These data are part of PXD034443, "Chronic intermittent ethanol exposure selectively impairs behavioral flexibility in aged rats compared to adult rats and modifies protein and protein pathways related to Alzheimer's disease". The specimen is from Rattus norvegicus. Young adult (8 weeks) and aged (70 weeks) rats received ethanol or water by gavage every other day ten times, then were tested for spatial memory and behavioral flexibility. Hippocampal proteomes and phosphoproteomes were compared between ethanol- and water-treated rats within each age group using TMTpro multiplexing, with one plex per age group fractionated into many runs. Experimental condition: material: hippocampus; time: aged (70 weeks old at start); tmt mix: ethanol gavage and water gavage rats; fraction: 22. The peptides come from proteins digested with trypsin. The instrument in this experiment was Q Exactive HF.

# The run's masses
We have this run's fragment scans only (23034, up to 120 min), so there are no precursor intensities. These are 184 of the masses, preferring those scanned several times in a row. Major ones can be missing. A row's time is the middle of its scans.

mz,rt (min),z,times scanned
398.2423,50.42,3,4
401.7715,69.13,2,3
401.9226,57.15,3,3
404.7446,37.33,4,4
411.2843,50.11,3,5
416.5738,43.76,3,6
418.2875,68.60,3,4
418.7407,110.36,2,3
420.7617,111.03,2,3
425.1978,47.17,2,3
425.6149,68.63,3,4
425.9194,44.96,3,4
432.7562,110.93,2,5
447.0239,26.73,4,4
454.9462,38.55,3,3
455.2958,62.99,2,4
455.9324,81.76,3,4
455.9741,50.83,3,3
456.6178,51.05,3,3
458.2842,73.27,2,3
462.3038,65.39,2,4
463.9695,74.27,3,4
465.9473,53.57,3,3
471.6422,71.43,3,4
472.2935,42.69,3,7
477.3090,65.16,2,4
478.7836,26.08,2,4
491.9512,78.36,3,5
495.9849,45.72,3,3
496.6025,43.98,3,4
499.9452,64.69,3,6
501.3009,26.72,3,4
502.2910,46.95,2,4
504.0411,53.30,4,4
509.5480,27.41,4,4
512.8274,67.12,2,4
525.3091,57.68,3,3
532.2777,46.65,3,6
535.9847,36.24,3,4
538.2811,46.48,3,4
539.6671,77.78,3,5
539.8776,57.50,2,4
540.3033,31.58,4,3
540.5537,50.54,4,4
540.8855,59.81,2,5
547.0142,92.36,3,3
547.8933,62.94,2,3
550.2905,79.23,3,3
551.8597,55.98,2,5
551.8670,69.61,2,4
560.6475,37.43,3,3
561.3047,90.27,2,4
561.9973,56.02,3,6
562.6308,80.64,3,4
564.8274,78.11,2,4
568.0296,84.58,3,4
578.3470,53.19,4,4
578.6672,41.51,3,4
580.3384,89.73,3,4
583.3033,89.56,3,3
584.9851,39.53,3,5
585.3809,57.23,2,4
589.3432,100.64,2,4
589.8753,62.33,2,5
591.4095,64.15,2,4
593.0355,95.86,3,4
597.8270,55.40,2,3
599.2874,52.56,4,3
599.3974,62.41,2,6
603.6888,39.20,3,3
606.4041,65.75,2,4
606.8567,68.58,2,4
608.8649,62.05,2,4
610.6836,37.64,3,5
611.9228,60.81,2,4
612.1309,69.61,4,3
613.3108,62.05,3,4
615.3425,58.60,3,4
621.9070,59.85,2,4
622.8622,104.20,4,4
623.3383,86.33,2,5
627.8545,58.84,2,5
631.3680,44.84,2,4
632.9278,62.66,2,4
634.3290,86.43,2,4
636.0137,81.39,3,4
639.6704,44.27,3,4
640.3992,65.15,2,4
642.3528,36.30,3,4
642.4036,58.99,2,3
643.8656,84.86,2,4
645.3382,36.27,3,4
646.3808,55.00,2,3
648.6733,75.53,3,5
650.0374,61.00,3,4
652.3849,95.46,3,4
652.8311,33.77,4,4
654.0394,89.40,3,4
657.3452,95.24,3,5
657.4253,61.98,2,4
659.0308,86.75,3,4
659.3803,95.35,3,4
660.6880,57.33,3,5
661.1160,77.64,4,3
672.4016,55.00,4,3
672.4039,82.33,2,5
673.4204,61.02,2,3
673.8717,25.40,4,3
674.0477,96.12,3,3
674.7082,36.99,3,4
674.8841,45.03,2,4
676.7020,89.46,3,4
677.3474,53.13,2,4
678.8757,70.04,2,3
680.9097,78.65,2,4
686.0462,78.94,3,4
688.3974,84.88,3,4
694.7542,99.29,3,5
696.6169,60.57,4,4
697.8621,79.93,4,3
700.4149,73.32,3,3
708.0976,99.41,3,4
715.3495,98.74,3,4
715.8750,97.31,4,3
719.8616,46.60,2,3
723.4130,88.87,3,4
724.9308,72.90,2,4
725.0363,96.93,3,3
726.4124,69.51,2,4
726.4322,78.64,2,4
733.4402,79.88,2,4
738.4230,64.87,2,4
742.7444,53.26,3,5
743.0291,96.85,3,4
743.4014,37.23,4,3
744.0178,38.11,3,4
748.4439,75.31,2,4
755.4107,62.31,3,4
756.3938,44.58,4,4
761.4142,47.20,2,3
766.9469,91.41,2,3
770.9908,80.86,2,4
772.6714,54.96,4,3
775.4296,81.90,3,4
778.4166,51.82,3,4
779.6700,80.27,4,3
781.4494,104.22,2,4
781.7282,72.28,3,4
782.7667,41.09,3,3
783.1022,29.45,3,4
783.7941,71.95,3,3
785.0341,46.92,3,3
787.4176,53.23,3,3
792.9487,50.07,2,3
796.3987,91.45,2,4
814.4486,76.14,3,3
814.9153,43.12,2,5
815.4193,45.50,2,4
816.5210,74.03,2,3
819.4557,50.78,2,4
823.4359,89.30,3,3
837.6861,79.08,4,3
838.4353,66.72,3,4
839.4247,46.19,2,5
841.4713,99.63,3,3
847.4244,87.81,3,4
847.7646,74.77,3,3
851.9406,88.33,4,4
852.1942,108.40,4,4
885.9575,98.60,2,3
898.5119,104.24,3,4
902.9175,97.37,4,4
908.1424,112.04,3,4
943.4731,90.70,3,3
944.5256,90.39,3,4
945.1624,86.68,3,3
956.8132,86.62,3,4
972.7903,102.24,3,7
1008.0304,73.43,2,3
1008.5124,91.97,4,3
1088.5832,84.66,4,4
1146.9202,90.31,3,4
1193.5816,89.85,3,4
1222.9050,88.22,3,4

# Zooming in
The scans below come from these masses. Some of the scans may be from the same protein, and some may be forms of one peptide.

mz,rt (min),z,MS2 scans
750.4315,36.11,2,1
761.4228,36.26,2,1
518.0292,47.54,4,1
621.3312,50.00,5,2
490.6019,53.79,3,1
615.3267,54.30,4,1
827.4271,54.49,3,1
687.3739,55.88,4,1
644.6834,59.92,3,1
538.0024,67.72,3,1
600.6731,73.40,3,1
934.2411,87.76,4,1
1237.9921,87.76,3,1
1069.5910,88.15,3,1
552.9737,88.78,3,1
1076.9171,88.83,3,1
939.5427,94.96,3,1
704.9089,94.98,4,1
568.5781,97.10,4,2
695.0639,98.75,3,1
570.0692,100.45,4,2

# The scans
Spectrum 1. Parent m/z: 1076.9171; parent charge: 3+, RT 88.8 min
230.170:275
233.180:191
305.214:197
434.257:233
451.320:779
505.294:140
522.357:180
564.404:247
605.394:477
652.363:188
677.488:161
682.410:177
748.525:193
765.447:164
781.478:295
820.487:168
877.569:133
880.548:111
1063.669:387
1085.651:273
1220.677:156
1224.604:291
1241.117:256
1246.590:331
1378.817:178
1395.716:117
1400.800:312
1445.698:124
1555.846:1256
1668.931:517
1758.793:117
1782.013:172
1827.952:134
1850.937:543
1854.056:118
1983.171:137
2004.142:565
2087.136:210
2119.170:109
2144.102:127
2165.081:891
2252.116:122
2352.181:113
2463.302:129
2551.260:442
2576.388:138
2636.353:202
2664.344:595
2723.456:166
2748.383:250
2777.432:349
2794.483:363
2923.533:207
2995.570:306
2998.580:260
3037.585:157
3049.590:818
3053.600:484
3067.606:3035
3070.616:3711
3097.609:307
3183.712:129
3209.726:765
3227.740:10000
Marked peaks: y1 (451.320), y2 (564.404), y3 (677.488), y4 (748.525), y5 (877.569), y7 (1063.669), y10 (1378.817), b1 (434.257), b2 (505.294), b3 (652.363), b4 (765.447), b8 (1224.604), b11 (1850.937), b16 (2352.181), b17++ (1241.117), whole tag (305.214)
Proposed peptide: [TMTpro]-EAFLNTEDK[TMTpro]GDSLDSVEALIK[TMTpro], carrying a sodium ion in place of a proton (+21.982 Da) at an undetermined site - 75%
From: Spectrin alpha chain, non-erythrocytic 1 (Sptan1, P16086), if the peptide is right

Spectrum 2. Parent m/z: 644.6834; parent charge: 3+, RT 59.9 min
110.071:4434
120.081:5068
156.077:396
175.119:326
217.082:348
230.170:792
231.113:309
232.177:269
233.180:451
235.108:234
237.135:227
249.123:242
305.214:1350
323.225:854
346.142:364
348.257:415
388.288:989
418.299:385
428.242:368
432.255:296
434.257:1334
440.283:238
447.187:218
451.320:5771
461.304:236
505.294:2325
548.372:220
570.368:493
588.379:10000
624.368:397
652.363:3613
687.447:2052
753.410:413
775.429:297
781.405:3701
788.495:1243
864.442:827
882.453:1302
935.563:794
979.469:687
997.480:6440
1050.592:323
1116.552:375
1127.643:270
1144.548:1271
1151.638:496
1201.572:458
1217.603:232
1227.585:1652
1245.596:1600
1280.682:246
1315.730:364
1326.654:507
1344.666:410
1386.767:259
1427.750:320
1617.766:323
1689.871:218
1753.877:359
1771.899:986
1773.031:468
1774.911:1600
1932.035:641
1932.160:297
Marked peaks: y1 (451.320), y2 (588.379), y3 (687.447), y4 (788.495), y5 (935.563), y6 (1050.592), y7 (1151.638), y8 (1280.682), y9 (1427.750), b1 (434.257), b2 (505.294), b3 (652.363), b4 (781.405), b5 (882.453), b6 (997.480), b7 (1144.548), b8 (1245.596), b9 (1344.666), y2-H2O (570.368), b5-H2O (864.442), b6-H2O (979.469), b8-H2O (1227.585), b9-H2O (1326.654), a3 (624.368), a4 (753.410), a7 (1116.552), a8 (1217.603), parent (1932.035), int(TD) (217.082), int(FT-H2O) (231.113), int(VH) (237.135), int(FT) (249.123), H immonium (110.071), F immonium (120.081), whole tag (305.214)
Proposed peptide: [TMTpro]-EAFETDFTVHK[TMTpro] - 99%
From: Spectrin alpha chain, non-erythrocytic 1 (Sptan1, P16086)

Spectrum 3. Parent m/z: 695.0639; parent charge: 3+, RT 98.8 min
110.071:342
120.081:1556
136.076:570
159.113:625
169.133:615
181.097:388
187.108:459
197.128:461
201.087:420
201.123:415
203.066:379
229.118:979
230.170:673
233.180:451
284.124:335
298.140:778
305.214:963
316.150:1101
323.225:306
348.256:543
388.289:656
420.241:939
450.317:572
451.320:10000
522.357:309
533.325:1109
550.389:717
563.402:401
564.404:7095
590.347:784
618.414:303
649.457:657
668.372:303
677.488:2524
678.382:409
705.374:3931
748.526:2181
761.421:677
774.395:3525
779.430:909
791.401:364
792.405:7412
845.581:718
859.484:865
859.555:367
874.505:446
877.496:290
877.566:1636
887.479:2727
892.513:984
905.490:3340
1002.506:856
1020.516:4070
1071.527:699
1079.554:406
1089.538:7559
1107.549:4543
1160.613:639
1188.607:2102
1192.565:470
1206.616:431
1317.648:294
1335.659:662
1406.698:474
Marked peaks: y1 (451.320), y2 (564.404), y3 (677.488), y4 (748.526), y5 (877.566), b1 (420.241), b2 (533.325), b3 (590.347), b4 (705.374), b5 (792.405), b6 (905.490), b7 (1020.516), b8 (1107.549), b9 (1206.616), b10 (1335.659), b11 (1406.698), y5-H2O (859.555), b5-H2O (774.395), b6-H2O (887.479), b7-H2O (1002.506), b8-H2O (1089.538), b9-H2O (1188.607), b10-H2O (1317.648), a6 (877.496), a8 (1079.554), int(SV-CO) (159.113), int(SV) (187.108), int(EA) (201.087), int(SL) (201.123), int(DS) (203.066), int(LD) (229.118), int(DSL-H2O) (298.140), int(DSL) (316.150), whole tag (305.214)
Proposed peptide: [TMTpro]-DLGDSLDSVEALLK[TMTpro] - 99%
From: Spectrin alpha chain, non-erythrocytic 1 (Sptan1, P16086)

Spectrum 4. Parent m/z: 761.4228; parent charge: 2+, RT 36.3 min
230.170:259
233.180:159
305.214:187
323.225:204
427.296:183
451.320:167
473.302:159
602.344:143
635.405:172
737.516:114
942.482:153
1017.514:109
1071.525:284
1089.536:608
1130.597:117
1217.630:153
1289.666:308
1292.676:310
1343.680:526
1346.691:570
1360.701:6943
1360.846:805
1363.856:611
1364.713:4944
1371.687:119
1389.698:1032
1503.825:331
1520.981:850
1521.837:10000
Marked peaks: y1 (451.320), y2 (602.344), y6 (1017.514), y7 (1130.597), b7 (1071.525), parent (1521.837), whole tag (305.214)
Proposed peptide: [TMTpro]-SLSAQEEK[TMTpro] and a sodium ion in place of a proton (+21.982 Da), position not fixed by the fragments - 40%
From: Spectrin alpha chain, non-erythrocytic 1 (Sptan1, P16086), if the peptide is right

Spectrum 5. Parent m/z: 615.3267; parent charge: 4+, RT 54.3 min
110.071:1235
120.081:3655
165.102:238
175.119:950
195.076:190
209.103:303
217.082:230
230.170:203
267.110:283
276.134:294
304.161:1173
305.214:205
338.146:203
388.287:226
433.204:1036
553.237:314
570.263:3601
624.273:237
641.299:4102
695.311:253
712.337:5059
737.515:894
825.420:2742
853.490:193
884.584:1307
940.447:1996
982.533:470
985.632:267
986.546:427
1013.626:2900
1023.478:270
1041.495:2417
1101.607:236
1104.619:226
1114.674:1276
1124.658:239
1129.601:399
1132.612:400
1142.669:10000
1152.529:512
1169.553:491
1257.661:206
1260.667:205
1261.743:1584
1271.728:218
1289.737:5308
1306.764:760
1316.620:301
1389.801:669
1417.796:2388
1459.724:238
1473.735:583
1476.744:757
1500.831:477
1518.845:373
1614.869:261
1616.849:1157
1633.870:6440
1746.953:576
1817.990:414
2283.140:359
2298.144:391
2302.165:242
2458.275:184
Marked peaks: y1 (175.119), y2 (304.161), y3 (433.204), y4 (570.263), y5 (641.299), y6 (712.337), y7 (825.420), y8 (940.447), y9 (1041.495), y10 (1169.553), y11 (1316.620), b1 (737.515), b2 (884.584), b3 (1013.626), b4 (1142.669), b5 (1289.737), b6 (1417.796), b7 (1518.845), b8 (1633.870), b9 (1746.953), b10 (1817.990), y4-NH3 (553.237), y5-NH3 (624.273), y6-NH3 (695.311), y9-H2O (1023.478), y10-NH3 (1152.529), b4-H2O (1124.658), b5-H2O (1271.728), b7-H2O (1500.831), b8-NH3 (1616.849), a3 (985.632), a4 (1114.674), a5 (1261.743), a6 (1389.801), parent (2458.275), int(AH) (209.103), int(TD) (217.082), int(HE) (267.110), int(FQ) (276.134), int(AHE) (338.146), H immonium (110.071), F immonium (120.081), whole tag (305.214)
Proposed peptide: [TMTpro]-K[TMTpro]FEEFQTDLAAHEER - 99%
From: Spectrin alpha chain, non-erythrocytic 1 (Sptan1, P16086)

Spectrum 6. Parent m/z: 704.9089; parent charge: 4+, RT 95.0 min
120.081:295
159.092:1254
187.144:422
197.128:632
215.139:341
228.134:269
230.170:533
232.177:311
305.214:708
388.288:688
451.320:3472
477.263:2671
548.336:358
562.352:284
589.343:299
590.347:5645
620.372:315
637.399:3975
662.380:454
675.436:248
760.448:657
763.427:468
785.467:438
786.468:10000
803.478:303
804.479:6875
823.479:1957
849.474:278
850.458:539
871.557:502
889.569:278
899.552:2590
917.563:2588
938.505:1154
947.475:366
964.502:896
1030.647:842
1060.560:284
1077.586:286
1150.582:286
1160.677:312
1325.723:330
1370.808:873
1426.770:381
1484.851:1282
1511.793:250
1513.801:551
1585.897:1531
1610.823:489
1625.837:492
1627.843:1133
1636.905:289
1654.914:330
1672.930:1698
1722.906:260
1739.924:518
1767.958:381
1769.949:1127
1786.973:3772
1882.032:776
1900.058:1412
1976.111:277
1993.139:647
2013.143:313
Marked peaks: y1 (451.320), y2 (637.399), y3 (823.479), y4 (938.505), y5 (1370.808), y6 (1484.851), y7 (1585.897), y8 (1672.930), y9 (1786.973), y10 (1900.058), y11 (2013.143), b2 (477.263), b3 (590.347), b5 (804.479), b6 (917.563), b7 (1030.647), y2-NH3 (620.372), y8-H2O (1654.914), y9-NH3 (1769.949), y10-H2O (1882.032), b5-H2O (786.468), b6-H2O (899.552), a3 (562.352), a6 (889.569), int(LT-CO) (187.144), int(LT-H2O) (197.128), int(LT) (215.139), int(LN) (228.134), int(K[TMTpro]D) (548.336), int(NK[TMTpro]D) (662.380), int(TNK[TMTpro]D) (763.427), W immonium (159.092), whole tag (305.214)
Proposed peptide: [TMTpro]-GDILTLLNSTNK[TMTpro]DWWK[TMTpro] - 99%
From: Spectrin alpha chain, non-erythrocytic 1 (Sptan1, P16086)

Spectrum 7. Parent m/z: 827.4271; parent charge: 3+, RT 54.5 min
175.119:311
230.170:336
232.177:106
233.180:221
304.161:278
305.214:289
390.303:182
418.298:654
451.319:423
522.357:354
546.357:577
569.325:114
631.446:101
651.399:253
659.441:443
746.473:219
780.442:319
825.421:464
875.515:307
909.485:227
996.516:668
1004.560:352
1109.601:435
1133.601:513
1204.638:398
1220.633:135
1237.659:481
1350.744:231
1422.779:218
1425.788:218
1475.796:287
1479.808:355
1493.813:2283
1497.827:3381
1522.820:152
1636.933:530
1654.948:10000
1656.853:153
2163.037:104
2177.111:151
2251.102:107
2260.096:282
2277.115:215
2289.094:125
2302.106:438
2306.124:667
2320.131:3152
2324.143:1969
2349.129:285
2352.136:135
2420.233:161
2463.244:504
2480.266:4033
Marked peaks: y1 (175.119), y2 (304.161), y7 (825.421), b13 (2177.111), b7-H2O (1522.820), parent (2480.266), whole tag (305.214)
Proposed peptide: [TMTpro]-K[TMTpro]FEEFQTDLAAHEER with a sodium ion in place of a proton (+21.982 Da); the site is not settled - 40%
From: Spectrin alpha chain, non-erythrocytic 1 (Sptan1, P16086), if the peptide is right

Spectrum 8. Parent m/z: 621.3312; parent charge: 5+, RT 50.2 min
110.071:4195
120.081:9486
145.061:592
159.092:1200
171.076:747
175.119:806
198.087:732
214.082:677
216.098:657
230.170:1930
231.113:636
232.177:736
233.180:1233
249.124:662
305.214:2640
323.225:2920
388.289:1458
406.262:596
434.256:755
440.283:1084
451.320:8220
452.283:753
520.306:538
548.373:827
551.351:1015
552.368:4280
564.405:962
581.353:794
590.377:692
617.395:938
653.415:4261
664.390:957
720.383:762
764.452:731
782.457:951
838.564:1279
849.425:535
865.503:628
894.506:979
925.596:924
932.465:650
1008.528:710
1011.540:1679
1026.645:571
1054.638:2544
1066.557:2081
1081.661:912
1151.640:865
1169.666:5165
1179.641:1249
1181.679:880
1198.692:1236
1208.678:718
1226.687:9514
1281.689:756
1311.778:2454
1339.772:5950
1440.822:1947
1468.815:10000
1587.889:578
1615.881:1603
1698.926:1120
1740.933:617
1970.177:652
Marked peaks: y1 (451.320), y2 (552.368), y3 (653.415), y4 (782.457), b1 (406.262), b2 (838.564), b3 (925.596), b4 (1054.638), b5 (1169.666), b6 (1226.687), b7 (1339.772), b8 (1468.815), b9 (1615.881), y4-H2O (764.452), y5-H2O (865.503), b6-H2O (1208.678), b10-H2O (1698.926), a4 (1026.645), a6 (1198.692), a7 (1311.778), a8 (1440.822), a9 (1587.889), int(SG) (145.061), int(NT-H2O) (198.087), int(NT) (216.098), int(FT-H2O) (231.113), int(FT) (249.124), F immonium (120.081), whole tag (305.214)
Proposed peptide: [TMTpro]-TK[TMTpro]SEN[Deamidated]GLEFTSSGSANTETTK[TMTpro] - 99%
From: Non-selective voltage-gated ion channel VDAC1 (Vdac1, Q9Z2L0)

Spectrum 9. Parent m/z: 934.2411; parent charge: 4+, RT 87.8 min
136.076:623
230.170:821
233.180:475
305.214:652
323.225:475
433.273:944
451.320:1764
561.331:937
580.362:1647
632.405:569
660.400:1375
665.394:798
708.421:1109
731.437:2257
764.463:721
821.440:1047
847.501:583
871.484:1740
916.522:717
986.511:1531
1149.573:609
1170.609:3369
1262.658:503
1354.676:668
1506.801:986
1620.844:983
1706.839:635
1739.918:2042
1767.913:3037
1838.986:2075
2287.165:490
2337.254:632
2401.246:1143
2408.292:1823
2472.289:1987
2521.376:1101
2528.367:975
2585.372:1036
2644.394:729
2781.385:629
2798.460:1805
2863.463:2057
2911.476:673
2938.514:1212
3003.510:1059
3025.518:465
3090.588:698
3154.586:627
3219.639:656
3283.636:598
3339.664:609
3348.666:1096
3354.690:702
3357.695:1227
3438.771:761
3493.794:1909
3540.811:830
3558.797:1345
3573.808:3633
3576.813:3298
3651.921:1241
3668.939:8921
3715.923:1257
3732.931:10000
Marked peaks: y1 (451.320), y2 (580.362), y3 (708.421), y4 (871.484), y5 (986.511), y6 (1149.573), y7 (1262.658), y17 (2644.394), y20 (3003.510), b1 (433.273), b2 (561.331), b3 (660.400), b4 (731.437), b16 (2401.246), b17 (2472.289), b18 (2585.372), b20 (2863.463), b22 (3154.586), b23 (3283.636), b16-CH4SO (2337.254), b17-CH4SO (2408.292), b18-CH4SO (2521.376), b22-CH4SO (3090.588), b23-CH4SO (3219.639), a3 (632.405), Y immonium (136.076), whole tag (305.214)
Proposed peptide: [TMTpro]-QQVAPM[Oxidation]DDETGK[TMTpro]ELVLALYDYQEK[TMTpro], carrying a sodium ion in place of a proton (+21.982 Da) at an undetermined site - 75%; or [TMTpro]-QQVAP[Oxidation]MDDETGK[TMTpro]ELVLALYDYQEK[TMTpro], carrying a sodium ion in place of a proton (+21.982 Da) at an undetermined site - 10%
From: Spectrin alpha chain, non-erythrocytic 1 (Sptan1, P16086)

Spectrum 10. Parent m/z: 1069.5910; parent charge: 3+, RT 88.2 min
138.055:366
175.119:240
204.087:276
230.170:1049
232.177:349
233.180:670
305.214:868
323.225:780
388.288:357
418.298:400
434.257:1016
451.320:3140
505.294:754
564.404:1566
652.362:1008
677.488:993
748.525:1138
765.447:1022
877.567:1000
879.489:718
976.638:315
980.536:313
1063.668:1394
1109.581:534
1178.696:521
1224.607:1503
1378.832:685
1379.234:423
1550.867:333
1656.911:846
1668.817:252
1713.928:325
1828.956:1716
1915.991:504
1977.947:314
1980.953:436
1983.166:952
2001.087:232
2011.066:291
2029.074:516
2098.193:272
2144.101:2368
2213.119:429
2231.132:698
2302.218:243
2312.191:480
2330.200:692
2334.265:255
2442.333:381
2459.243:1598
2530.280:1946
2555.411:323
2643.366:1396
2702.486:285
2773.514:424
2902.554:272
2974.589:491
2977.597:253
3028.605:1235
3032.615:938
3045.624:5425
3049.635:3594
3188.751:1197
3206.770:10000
Marked peaks: y1 (451.320), y2 (564.404), y3 (677.488), y4 (748.525), y5 (877.567), y6 (976.638), y7 (1063.668), y8 (1178.696), y12 (1550.867), y13 (1983.166), y14 (2098.193), y17 (2442.333), y18 (2555.411), y19 (2702.486), y20 (2773.514), b1 (434.257), b2 (505.294), b3 (652.362), b4 (765.447), b5 (879.489), b6 (980.536), b7 (1109.581), b8 (1224.607), b9 (1656.911), b10 (1713.928), b11 (1828.956), b12 (1915.991), b13 (2029.074), b14 (2144.101), b15 (2231.132), b16 (2330.200), b17 (2459.243), b18 (2530.280), b19 (2643.366), b13-H2O (2011.066), b15-H2O (2213.119), b16-H2O (2312.191), a13 (2001.087), a16 (2302.218), parent (3206.770), whole tag (305.214)
Proposed peptide: [TMTpro]-EAFLNTEDK[TMTpro]GDSLDSVEALIK[TMTpro] - 99%
From: Spectrin alpha chain, non-erythrocytic 1 (Sptan1, P16086)

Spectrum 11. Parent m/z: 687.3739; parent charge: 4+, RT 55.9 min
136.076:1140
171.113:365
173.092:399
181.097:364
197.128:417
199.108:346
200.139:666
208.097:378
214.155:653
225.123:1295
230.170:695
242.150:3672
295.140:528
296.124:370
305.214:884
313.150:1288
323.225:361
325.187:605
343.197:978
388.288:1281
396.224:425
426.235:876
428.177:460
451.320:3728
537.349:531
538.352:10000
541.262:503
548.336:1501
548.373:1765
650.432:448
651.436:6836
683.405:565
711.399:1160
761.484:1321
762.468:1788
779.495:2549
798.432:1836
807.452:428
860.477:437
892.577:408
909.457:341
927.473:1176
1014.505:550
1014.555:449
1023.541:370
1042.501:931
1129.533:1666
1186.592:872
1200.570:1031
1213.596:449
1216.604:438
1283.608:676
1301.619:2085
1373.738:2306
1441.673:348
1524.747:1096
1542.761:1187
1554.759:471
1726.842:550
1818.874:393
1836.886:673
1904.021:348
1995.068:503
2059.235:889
Marked peaks: y1 (451.320), y2 (538.352), y3 (651.436), y4 (779.495), y5 (892.577), b2 (242.150), b3 (343.197), b11 (1542.761), y4-H2O (761.484), y4-NH3 (762.468), b2-NH3 (225.123), b3-H2O (325.187), b4-H2O (396.224), b11-H2O (1524.747), b14-H2O (1836.886), a2 (214.155), parent++ (1373.738), int(PT-CO) (171.113), int(TA) (173.092), int(PT-H2O) (181.097), int(PT) (199.108), int(PTN-H2O) (295.140), int(PTN) (313.150), int(PTNI) (426.235), int(DPTN) (428.177), int(K[TMTpro]D) (548.336), int(SYK[TMTpro]) (683.405), int(YK[TMTpro]D) (711.399), int(SYK[TMTpro]D) (798.432), Y immonium (136.076), whole tag (305.214)
Proposed peptide: LQTASDESYK[TMTpro]DPTNIQLSK[TMTpro] - 90%
From: a variant or close relative of Spectrin alpha chain, non-erythrocytic 1 (Sptan1, P16086)

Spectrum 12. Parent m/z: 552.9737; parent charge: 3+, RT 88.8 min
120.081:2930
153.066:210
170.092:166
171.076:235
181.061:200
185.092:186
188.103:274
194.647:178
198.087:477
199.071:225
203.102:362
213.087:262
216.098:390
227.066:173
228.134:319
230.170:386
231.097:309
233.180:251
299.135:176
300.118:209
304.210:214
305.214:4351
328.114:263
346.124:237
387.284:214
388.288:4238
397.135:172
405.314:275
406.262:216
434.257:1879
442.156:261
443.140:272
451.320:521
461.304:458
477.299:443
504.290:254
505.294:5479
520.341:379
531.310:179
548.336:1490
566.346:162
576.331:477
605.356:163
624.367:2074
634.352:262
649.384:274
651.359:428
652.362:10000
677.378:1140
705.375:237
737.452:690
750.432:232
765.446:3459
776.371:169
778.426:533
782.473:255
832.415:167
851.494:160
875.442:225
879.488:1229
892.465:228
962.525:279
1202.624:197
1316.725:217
Compared with scan 10, the neutral mass is about 1549.85 Da lighter. The peaks in common include that scan's b1, b2, b3, b4, b5 and y1. Moved by the same mass: scan 10's y14 to 548.336 (y2 here), y17 to 892.465 (y5 here).
Marked peaks: y1 (451.320), y2 (548.336), y3 (677.378), y4 (778.426), y5 (892.465), b1 (434.257), b2 (505.294), b3 (652.362), b4 (765.446), b5 (879.488), y2-NH3 (531.310), y5-NH3 (875.442), b3-H2O (634.352), b6-H2O (962.525), a1 (406.262), a2 (477.299), a3 (624.367), a4 (737.452), a5 (851.494), int(NT-CO) (188.103), int(NT-H2O) (198.087), int(ED[Dehydrated]-CO) (199.071), int(TE-CO) (203.102), int(TE-H2O) (213.087), int(NT) (216.098), int(ED[Dehydrated]) (227.066), int(LN) (228.134), int(TE) (231.097), int(TED[Dehydrated]) (328.114), int(NTED[Dehydrated]) (442.156), F immonium (120.081), whole tag (305.214)
Proposed peptide: [TMTpro]-EAFLNTED[Dehydrated]K[TMTpro] - 85%
From: Spectrin alpha chain, non-erythrocytic 1 (Sptan1, P16086)

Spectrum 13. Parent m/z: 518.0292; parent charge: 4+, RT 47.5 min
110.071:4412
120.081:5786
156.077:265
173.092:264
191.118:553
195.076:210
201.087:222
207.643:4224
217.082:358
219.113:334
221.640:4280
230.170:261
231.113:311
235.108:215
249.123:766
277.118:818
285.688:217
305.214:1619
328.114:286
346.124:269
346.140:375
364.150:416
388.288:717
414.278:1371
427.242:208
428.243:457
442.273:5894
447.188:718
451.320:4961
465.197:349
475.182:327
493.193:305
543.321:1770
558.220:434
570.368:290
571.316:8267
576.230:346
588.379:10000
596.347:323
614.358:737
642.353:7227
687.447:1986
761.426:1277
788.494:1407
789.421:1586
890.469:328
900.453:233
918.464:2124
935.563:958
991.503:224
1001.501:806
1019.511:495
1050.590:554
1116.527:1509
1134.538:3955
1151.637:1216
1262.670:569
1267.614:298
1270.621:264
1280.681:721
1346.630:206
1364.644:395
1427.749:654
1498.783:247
Relative to scan 2, this peptide measures about 137.06 Da heavier. Shared peaks include that scan's y2, y3, y4, y5, y6, y7, y8 and y9. Moved by the same mass: that scan's b1 to 571.316 (b2 here), b2 to 642.353 (b3 here), b3 to 789.421 (b4 here), b4 to 918.464 (b5 here), b5 to 1019.511 (b6 here).
Marked peaks: y1 (451.320), y2 (588.379), y3 (687.447), y4 (788.494), y5 (935.563), y6 (1050.590), y7 (1151.637), y8 (1280.681), y9 (1427.749), y10 (1498.783), b1 (442.273), b1++ (221.640), b2 (571.316), b3 (642.353), b4 (789.421), b5 (918.464), b6 (1019.511), b7 (1134.538), y2-H2O (570.368), y8-H2O (1262.670), b5-H2O (900.453), b6-H2O (1001.501), b7-H2O (1116.527), b9-H2O (1364.644), a1 (414.278), a2 (543.321), a3 (614.358), a4 (761.426), a5 (890.469), int(EA-CO) (173.092), int(AF-CO) (191.118), int(EA) (201.087), int(TD) (217.082), int(AF) (219.113), int(FT-H2O) (231.113), int(FT) (249.123), int(FE) (277.118), int(ETD-H2O) (328.114), int(ETD) (346.124), int(TDF-H2O) (346.140), int(TDF) (364.150), int(TDFT) (465.197), int(FETD) (493.193), H immonium (110.071), F immonium (120.081), whole tag (305.214)
Proposed peptide: [TMTpro]-HEAFETDFTVHK[TMTpro] - 99%
From: Spectrin alpha chain, non-erythrocytic 1 (Sptan1, P16086)

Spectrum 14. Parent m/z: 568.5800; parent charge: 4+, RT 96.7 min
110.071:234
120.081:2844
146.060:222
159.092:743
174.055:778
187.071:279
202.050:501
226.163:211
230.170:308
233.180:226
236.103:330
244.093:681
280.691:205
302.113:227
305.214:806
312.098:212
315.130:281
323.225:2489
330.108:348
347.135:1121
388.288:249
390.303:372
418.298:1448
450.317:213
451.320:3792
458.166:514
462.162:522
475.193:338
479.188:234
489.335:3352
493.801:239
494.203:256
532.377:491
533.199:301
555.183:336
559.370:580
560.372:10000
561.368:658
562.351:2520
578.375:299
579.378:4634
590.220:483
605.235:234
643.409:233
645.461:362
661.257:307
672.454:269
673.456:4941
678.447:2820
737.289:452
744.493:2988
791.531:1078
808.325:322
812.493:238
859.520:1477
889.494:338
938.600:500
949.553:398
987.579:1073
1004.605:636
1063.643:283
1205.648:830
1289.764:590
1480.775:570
Marked peaks: y1 (451.320), y1++ (226.163), y2 (579.378), y3 (678.447), y4 (791.531), y5 (938.600), b1 (418.298), b2 (489.335), b3 (560.372), b4 (673.456), b5 (744.493), b6 (859.520), b7 (987.579), b8 (1205.648), b10 (1480.775), y2-H2O (561.368), y2-NH3 (562.351), a1 (390.303), a3 (532.377), a4 (645.461), int(AD) (187.071), int(DQ) (244.093), int(ADQ) (315.130), int(QW[Dioxidation]) (347.135), int(DQW[Dioxidation]) (462.162), int(QW[Dioxidation]Q) (475.193), int(W[Dioxidation]QF) (494.203), int(ADQW[Dioxidation]) (533.199), int(DQW[Dioxidation]Q) (590.220), F immonium (120.081), W immonium (159.092), whole tag (305.214)
Proposed peptide: [TMTpro]-LAALADQW[Dioxidation]QFLVQK[TMTpro] - 90%
From: Spectrin alpha chain, non-erythrocytic 1 (Sptan1, P16086)

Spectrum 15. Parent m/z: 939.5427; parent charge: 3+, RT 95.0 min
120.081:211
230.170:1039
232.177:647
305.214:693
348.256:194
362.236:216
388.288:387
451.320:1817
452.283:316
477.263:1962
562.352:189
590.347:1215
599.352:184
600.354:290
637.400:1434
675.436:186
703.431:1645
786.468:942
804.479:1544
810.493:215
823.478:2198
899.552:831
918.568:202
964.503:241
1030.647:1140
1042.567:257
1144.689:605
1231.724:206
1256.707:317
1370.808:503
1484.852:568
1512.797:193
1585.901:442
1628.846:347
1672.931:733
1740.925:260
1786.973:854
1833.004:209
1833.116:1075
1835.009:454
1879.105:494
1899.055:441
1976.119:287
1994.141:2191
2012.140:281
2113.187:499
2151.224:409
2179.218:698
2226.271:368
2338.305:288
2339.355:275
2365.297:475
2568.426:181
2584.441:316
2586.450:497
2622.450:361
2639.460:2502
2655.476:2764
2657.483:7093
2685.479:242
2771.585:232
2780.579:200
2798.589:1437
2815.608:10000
Same neutral mass as scan 6, in a different charge state and at about the same time. Recurring here: that scan's y1, y2, y3, y5, y6, y7, y8 and y9.
Marked peaks: y1 (451.320), y2 (637.400), y3 (823.478), y5 (1370.808), y6 (1484.852), y7 (1585.901), y8 (1672.931), y9 (1786.973), b1 (362.236), b2 (477.263), b3 (590.347), b4 (703.431), b5 (804.479), b7 (1030.647), b8 (1144.689), b9 (1231.724), b12 (1879.105), b13 (1994.141), b5-H2O (786.468), b6-H2O (899.552), b13-H2O (1976.119), a3 (562.352), a4 (675.436), whole tag (305.214)
Proposed peptide: [TMTpro]-GDILTLLNSTNK[TMTpro]DWWK[TMTpro] - 99%
From: Spectrin alpha chain, non-erythrocytic 1 (Sptan1, P16086)

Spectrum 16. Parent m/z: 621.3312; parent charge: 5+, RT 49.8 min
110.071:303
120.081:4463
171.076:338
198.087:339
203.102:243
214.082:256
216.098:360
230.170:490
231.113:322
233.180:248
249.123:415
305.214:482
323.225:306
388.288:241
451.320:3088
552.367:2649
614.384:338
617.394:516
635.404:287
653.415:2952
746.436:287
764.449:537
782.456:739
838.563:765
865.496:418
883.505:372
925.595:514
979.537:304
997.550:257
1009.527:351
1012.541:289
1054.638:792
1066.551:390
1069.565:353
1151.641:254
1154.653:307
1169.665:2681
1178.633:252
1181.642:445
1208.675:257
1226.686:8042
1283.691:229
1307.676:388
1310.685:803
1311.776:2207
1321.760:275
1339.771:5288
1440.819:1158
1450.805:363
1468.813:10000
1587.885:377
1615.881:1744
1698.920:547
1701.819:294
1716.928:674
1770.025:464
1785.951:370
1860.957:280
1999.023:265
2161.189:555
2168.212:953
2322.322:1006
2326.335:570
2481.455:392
The same precursor as scan 8 and at about the same time. Recurring here: scan 8's b6, b7, b8, b9, y1, y2, y3 and y4.
Marked peaks: y1 (451.320), y2 (552.367), y3 (653.415), y4 (782.456), y5 (883.505), y6 (997.550), b2 (838.563), b3 (925.595), b4 (1054.638), b5 (1169.665), b6 (1226.686), b7 (1339.771), b8 (1468.813), b9 (1615.881), b10 (1716.928), y3-H2O (635.404), y4-H2O (764.449), y5-H2O (865.496), y6-H2O (979.537), b6-H2O (1208.675), b7-H2O (1321.760), b8-H2O (1450.805), b10-H2O (1698.920), b11-H2O (1785.951), a7 (1311.776), a8 (1440.819), a9 (1587.885), int(NT-H2O) (198.087), int(TT) (203.102), int(NT) (216.098), int(FT-H2O) (231.113), int(FT) (249.123), F immonium (120.081), whole tag (305.214)
Proposed peptide: [TMTpro]-TK[TMTpro]SEN[Deamidated]GLEFTSSGSANTETTK[TMTpro] - 99%
From: Non-selective voltage-gated ion channel VDAC1 (Vdac1, Q9Z2L0)

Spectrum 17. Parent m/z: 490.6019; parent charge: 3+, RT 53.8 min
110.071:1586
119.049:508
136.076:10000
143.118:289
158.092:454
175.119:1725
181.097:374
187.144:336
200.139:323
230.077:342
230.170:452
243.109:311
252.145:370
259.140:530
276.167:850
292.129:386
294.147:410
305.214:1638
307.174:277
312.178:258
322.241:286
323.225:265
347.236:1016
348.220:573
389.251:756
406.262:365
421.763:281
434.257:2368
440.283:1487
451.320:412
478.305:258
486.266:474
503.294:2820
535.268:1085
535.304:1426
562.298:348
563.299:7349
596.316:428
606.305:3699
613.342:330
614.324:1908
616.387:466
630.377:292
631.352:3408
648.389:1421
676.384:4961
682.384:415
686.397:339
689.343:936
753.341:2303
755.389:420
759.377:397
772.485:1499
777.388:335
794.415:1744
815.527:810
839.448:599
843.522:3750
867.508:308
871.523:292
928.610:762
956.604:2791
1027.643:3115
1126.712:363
Marked peaks: y1 (175.119), y2 (276.167), y3 (389.251), y4 (503.294), y5 (631.352), y6 (794.415), b1 (434.257), b2 (563.299), b3 (676.384), b4 (839.448), y1-NH3 (158.092), y2-NH3 (259.140), y4-NH3 (486.266), y5-H2O (613.342), y5-NH3 (614.324), y5-H2O++ (307.174), y6-NH3 (777.388), a1 (406.262), a2 (535.304), a3 (648.389), int(QN) (243.109), int(YQ) (292.129), Y immonium (136.076), whole tag (305.214)
Proposed peptide: [TMTpro]-EELYQNLTR - 99%
From: Spectrin alpha chain, non-erythrocytic 1 (Sptan1, P16086)

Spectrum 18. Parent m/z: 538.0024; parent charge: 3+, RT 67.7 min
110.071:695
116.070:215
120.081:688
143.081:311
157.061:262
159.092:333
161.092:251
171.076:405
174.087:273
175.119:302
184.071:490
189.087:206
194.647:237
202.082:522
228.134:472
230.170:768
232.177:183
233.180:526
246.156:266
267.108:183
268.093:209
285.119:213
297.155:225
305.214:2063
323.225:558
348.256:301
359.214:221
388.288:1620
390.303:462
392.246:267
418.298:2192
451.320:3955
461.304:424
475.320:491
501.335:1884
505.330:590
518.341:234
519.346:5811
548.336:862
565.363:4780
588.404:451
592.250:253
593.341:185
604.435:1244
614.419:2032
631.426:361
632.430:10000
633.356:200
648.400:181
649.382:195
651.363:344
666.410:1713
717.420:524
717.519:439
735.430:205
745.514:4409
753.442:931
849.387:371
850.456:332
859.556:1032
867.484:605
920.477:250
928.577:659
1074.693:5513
Marked peaks: y1 (451.320), y2 (565.363), y3 (666.410), y4 (753.442), y5 (867.484), b1 (418.298), b2 (519.346), b3 (632.430), b4 (745.514), b5 (859.556), y2-NH3 (548.336), y3-H2O (648.400), y3-NH3 (649.382), y4-H2O (735.430), y5-NH3 (850.456), b2-H2O (501.335), b3-H2O (614.419), b6-H2O (928.577), a1 (390.303), a3 (604.435), a4 (717.519), int(ST-CO) (161.092), int(ST-H2O) (171.076), int(NS-CO) (174.087), int(NS-H2O) (184.071), int(ST) (189.087), int(NS) (202.082), int(LN) (228.134), whole tag (305.214)
Proposed peptide: [TMTpro]-LTLLNSTNK[TMTpro] - 99%
From: Spectrin alpha chain, non-erythrocytic 1 (Sptan1, P16086)

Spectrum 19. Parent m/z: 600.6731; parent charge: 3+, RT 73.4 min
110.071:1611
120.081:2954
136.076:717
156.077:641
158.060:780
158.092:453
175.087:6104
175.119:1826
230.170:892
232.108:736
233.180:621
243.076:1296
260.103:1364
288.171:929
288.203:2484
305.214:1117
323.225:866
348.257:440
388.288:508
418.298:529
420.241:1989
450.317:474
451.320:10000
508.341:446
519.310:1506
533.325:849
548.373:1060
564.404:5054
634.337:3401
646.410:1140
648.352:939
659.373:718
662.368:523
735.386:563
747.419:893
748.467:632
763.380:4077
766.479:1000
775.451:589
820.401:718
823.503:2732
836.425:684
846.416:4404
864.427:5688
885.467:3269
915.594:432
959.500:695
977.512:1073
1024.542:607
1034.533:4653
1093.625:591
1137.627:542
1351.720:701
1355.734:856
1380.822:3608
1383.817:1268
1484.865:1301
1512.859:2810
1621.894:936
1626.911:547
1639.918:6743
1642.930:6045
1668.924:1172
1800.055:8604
Marked peaks: y1 (451.320), y2 (564.404), y3 (766.479), y4 (823.503), b1 (420.241), b2 (519.310), b3 (634.337), b4 (763.380), b5 (864.427), b6 (977.512), b7 (1034.533), y3-H2O (748.467), b5-H2O (846.416), b6-H2O (959.500), a4 (735.386), whole tag (305.214)
Proposed peptide: [TMTpro]-DVDETIGW[Oxidation]IK[TMTpro] - 90%
From: Spectrin alpha chain, non-erythrocytic 1 (Sptan1, P16086)

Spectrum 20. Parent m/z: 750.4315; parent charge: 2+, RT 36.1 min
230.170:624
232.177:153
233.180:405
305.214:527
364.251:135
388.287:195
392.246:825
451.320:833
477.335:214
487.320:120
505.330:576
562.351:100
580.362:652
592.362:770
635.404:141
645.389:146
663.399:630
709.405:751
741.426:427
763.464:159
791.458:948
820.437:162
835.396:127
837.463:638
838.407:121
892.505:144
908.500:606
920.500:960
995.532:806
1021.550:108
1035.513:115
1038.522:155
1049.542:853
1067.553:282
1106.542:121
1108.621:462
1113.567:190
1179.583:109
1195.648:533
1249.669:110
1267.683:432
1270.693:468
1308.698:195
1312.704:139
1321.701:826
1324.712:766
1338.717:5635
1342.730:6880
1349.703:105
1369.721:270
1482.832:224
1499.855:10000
Marked peaks: y1 (451.320), y2 (580.362), y3 (709.405), y4 (837.463), y5 (908.500), y6 (995.532), y7 (1108.621), b1 (392.246), b2 (505.330), b3 (592.362), b4 (663.399), b5 (791.458), b6 (920.500), b7 (1049.542), y2-H2O (562.351), y4-NH3 (820.437), b2-H2O (487.320), b4-H2O (645.389), a1 (364.251), a2 (477.335), a4 (635.404), a5 (763.464), a6 (892.505), a7 (1021.550), parent-H2O++ (741.426), parent (1499.855), whole tag (305.214)
Proposed peptide: [TMTpro]-SLSAQEEK[TMTpro] - 99%
From: Spectrin alpha chain, non-erythrocytic 1 (Sptan1, P16086)

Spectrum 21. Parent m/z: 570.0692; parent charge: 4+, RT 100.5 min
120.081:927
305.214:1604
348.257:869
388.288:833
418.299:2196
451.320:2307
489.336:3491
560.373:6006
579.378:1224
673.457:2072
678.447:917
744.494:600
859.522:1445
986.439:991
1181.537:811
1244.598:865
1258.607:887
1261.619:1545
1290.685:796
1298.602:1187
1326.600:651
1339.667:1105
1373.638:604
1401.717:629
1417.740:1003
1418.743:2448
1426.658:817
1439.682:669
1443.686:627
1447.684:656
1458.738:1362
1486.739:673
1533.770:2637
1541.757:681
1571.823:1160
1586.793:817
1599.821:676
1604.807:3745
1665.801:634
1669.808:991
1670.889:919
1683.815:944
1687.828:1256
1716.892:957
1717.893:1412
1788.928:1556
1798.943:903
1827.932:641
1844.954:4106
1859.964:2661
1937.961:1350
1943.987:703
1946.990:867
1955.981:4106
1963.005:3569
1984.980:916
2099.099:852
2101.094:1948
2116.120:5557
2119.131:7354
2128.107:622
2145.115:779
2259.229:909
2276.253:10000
Marked peaks: -
Proposed peptide: none found

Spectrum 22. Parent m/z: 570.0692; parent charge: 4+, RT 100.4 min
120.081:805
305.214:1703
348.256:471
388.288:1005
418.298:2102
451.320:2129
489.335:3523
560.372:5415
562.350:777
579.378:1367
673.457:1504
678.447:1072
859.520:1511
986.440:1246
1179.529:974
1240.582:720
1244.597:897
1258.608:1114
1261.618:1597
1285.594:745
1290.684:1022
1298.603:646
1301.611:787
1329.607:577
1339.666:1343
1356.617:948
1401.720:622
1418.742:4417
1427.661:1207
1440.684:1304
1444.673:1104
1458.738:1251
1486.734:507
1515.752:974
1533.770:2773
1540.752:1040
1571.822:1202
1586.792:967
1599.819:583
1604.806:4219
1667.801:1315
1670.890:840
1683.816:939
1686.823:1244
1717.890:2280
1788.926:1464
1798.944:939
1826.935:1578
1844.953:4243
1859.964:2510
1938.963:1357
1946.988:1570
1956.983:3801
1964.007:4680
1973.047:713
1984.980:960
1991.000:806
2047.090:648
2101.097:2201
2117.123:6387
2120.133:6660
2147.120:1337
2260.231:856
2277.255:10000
Marked peaks: -
Proposed peptide: no peptide assigned

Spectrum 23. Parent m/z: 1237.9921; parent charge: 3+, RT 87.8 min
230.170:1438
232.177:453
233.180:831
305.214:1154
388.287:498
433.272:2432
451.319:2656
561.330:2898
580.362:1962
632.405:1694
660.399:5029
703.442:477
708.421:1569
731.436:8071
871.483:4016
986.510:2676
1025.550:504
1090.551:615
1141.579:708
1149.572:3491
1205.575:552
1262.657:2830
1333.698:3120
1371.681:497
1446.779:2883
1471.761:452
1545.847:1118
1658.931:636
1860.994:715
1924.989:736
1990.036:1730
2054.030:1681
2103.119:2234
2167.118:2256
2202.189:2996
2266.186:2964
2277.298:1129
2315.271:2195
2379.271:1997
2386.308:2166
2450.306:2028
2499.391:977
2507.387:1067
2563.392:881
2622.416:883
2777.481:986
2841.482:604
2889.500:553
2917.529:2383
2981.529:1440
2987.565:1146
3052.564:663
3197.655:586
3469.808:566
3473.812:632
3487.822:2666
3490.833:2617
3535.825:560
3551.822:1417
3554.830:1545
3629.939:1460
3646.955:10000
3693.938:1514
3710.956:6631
Marked peaks: y1 (451.319), y2 (580.362), y3 (708.421), y4 (871.483), y5 (986.510), y6 (1149.572), y7 (1262.657), y8 (1333.698), y9 (1446.779), y10 (1545.847), y11 (1658.931), y14 (2277.298), y16 (2507.387), y17 (2622.416), y20 (2981.529), y21 (3052.564), b1 (433.272), b2 (561.330), b3 (660.399), b4 (731.436), b7 (1090.551), b8 (1205.575), b12 (1924.989), b13 (2054.030), b14 (2167.118), b15 (2266.186), b16 (2379.271), b17 (2450.306), b18 (2563.392), b20 (2841.482), y20-CH4SO (2917.529), b8-CH4SO (1141.579), b12-CH4SO (1860.994), b13-CH4SO (1990.036), b14-CH4SO (2103.119), b15-CH4SO (2202.189), b16-CH4SO (2315.271), b17-CH4SO (2386.308), b18-CH4SO (2499.391), b20-CH4SO (2777.481), b23-CH4SO (3197.655), a3 (632.405), a4 (703.442), whole tag (305.214)
Proposed peptide: [TMTpro]-QQVAPM[Oxidation]DDETGK[TMTpro]ELVLALYDYQEK[TMTpro] - 99%
From: Spectrin alpha chain, non-erythrocytic 1 (Sptan1, P16086)

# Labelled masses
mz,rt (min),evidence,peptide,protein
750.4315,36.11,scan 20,[TMTpro]-SLSAQEEK[TMTpro],Sptan1
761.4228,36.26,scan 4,[TMTpro]-SLSAQEEK[TMTpro] with a sodium ion in place of a proton (+21.982 Da); the site is not settled (only a guess),"Sptan1, if the peptide is right"
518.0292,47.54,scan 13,[TMTpro]-HEAFETDFTVHK[TMTpro],Sptan1
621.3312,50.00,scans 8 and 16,[TMTpro]-TK[TMTpro]SEN[Deamidated]GLEFTSSGSANTETTK[TMTpro],Vdac1
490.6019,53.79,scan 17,[TMTpro]-EELYQNLTR,Sptan1
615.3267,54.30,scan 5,[TMTpro]-K[TMTpro]FEEFQTDLAAHEER,Sptan1
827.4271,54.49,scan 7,[TMTpro]-K[TMTpro]FEEFQTDLAAHEER with a sodium ion in place of a proton (+21.982 Da) (unlocalised) (only a guess),"Sptan1, if the peptide is right"
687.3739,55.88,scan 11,LQTASDESYK[TMTpro]DPTNIQLSK[TMTpro],a variant or close relative of Sptan1
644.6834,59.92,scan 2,[TMTpro]-EAFETDFTVHK[TMTpro],Sptan1
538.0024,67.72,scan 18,[TMTpro]-LTLLNSTNK[TMTpro],Sptan1
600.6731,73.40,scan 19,[TMTpro]-DVDETIGW[Oxidation]IK[TMTpro],Sptan1
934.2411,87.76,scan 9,"[TMTpro]-QQVAPM[Oxidation]DDETGK[TMTpro]ELVLALYDYQEK[TMTpro] plus a sodium ion in place of a proton (+21.982 Da), site not determined (site uncertain)",Sptan1
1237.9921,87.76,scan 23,[TMTpro]-QQVAPM[Oxidation]DDETGK[TMTpro]ELVLALYDYQEK[TMTpro],Sptan1
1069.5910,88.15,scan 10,[TMTpro]-EAFLNTEDK[TMTpro]GDSLDSVEALIK[TMTpro],Sptan1
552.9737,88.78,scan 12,[TMTpro]-EAFLNTED[Dehydrated]K[TMTpro],Sptan1
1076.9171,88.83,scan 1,"[TMTpro]-EAFLNTEDK[TMTpro]GDSLDSVEALIK[TMTpro] and a sodium ion in place of a proton (+21.982 Da), position not fixed by the fragments (uncertain)","Sptan1, if the peptide is right"
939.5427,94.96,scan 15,[TMTpro]-GDILTLLNSTNK[TMTpro]DWWK[TMTpro],Sptan1
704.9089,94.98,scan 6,[TMTpro]-GDILTLLNSTNK[TMTpro]DWWK[TMTpro],Sptan1
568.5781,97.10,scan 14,[TMTpro]-LAALADQW[Dioxidation]QFLVQK[TMTpro],Sptan1
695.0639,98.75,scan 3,[TMTpro]-DLGDSLDSVEALLK[TMTpro],Sptan1
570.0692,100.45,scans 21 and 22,unknown,-

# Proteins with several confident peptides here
- Scans 2, 3, 5, 6, 9, 10, 11, 12, 13, 14, 15, 17, 18, 19, 20 and 23: 14 peptides of Spectrin alpha chain, non-erythrocytic 1 (Sptan1, P16086) or of its close relatives. Scans 1, 4 and 7 may belong here too.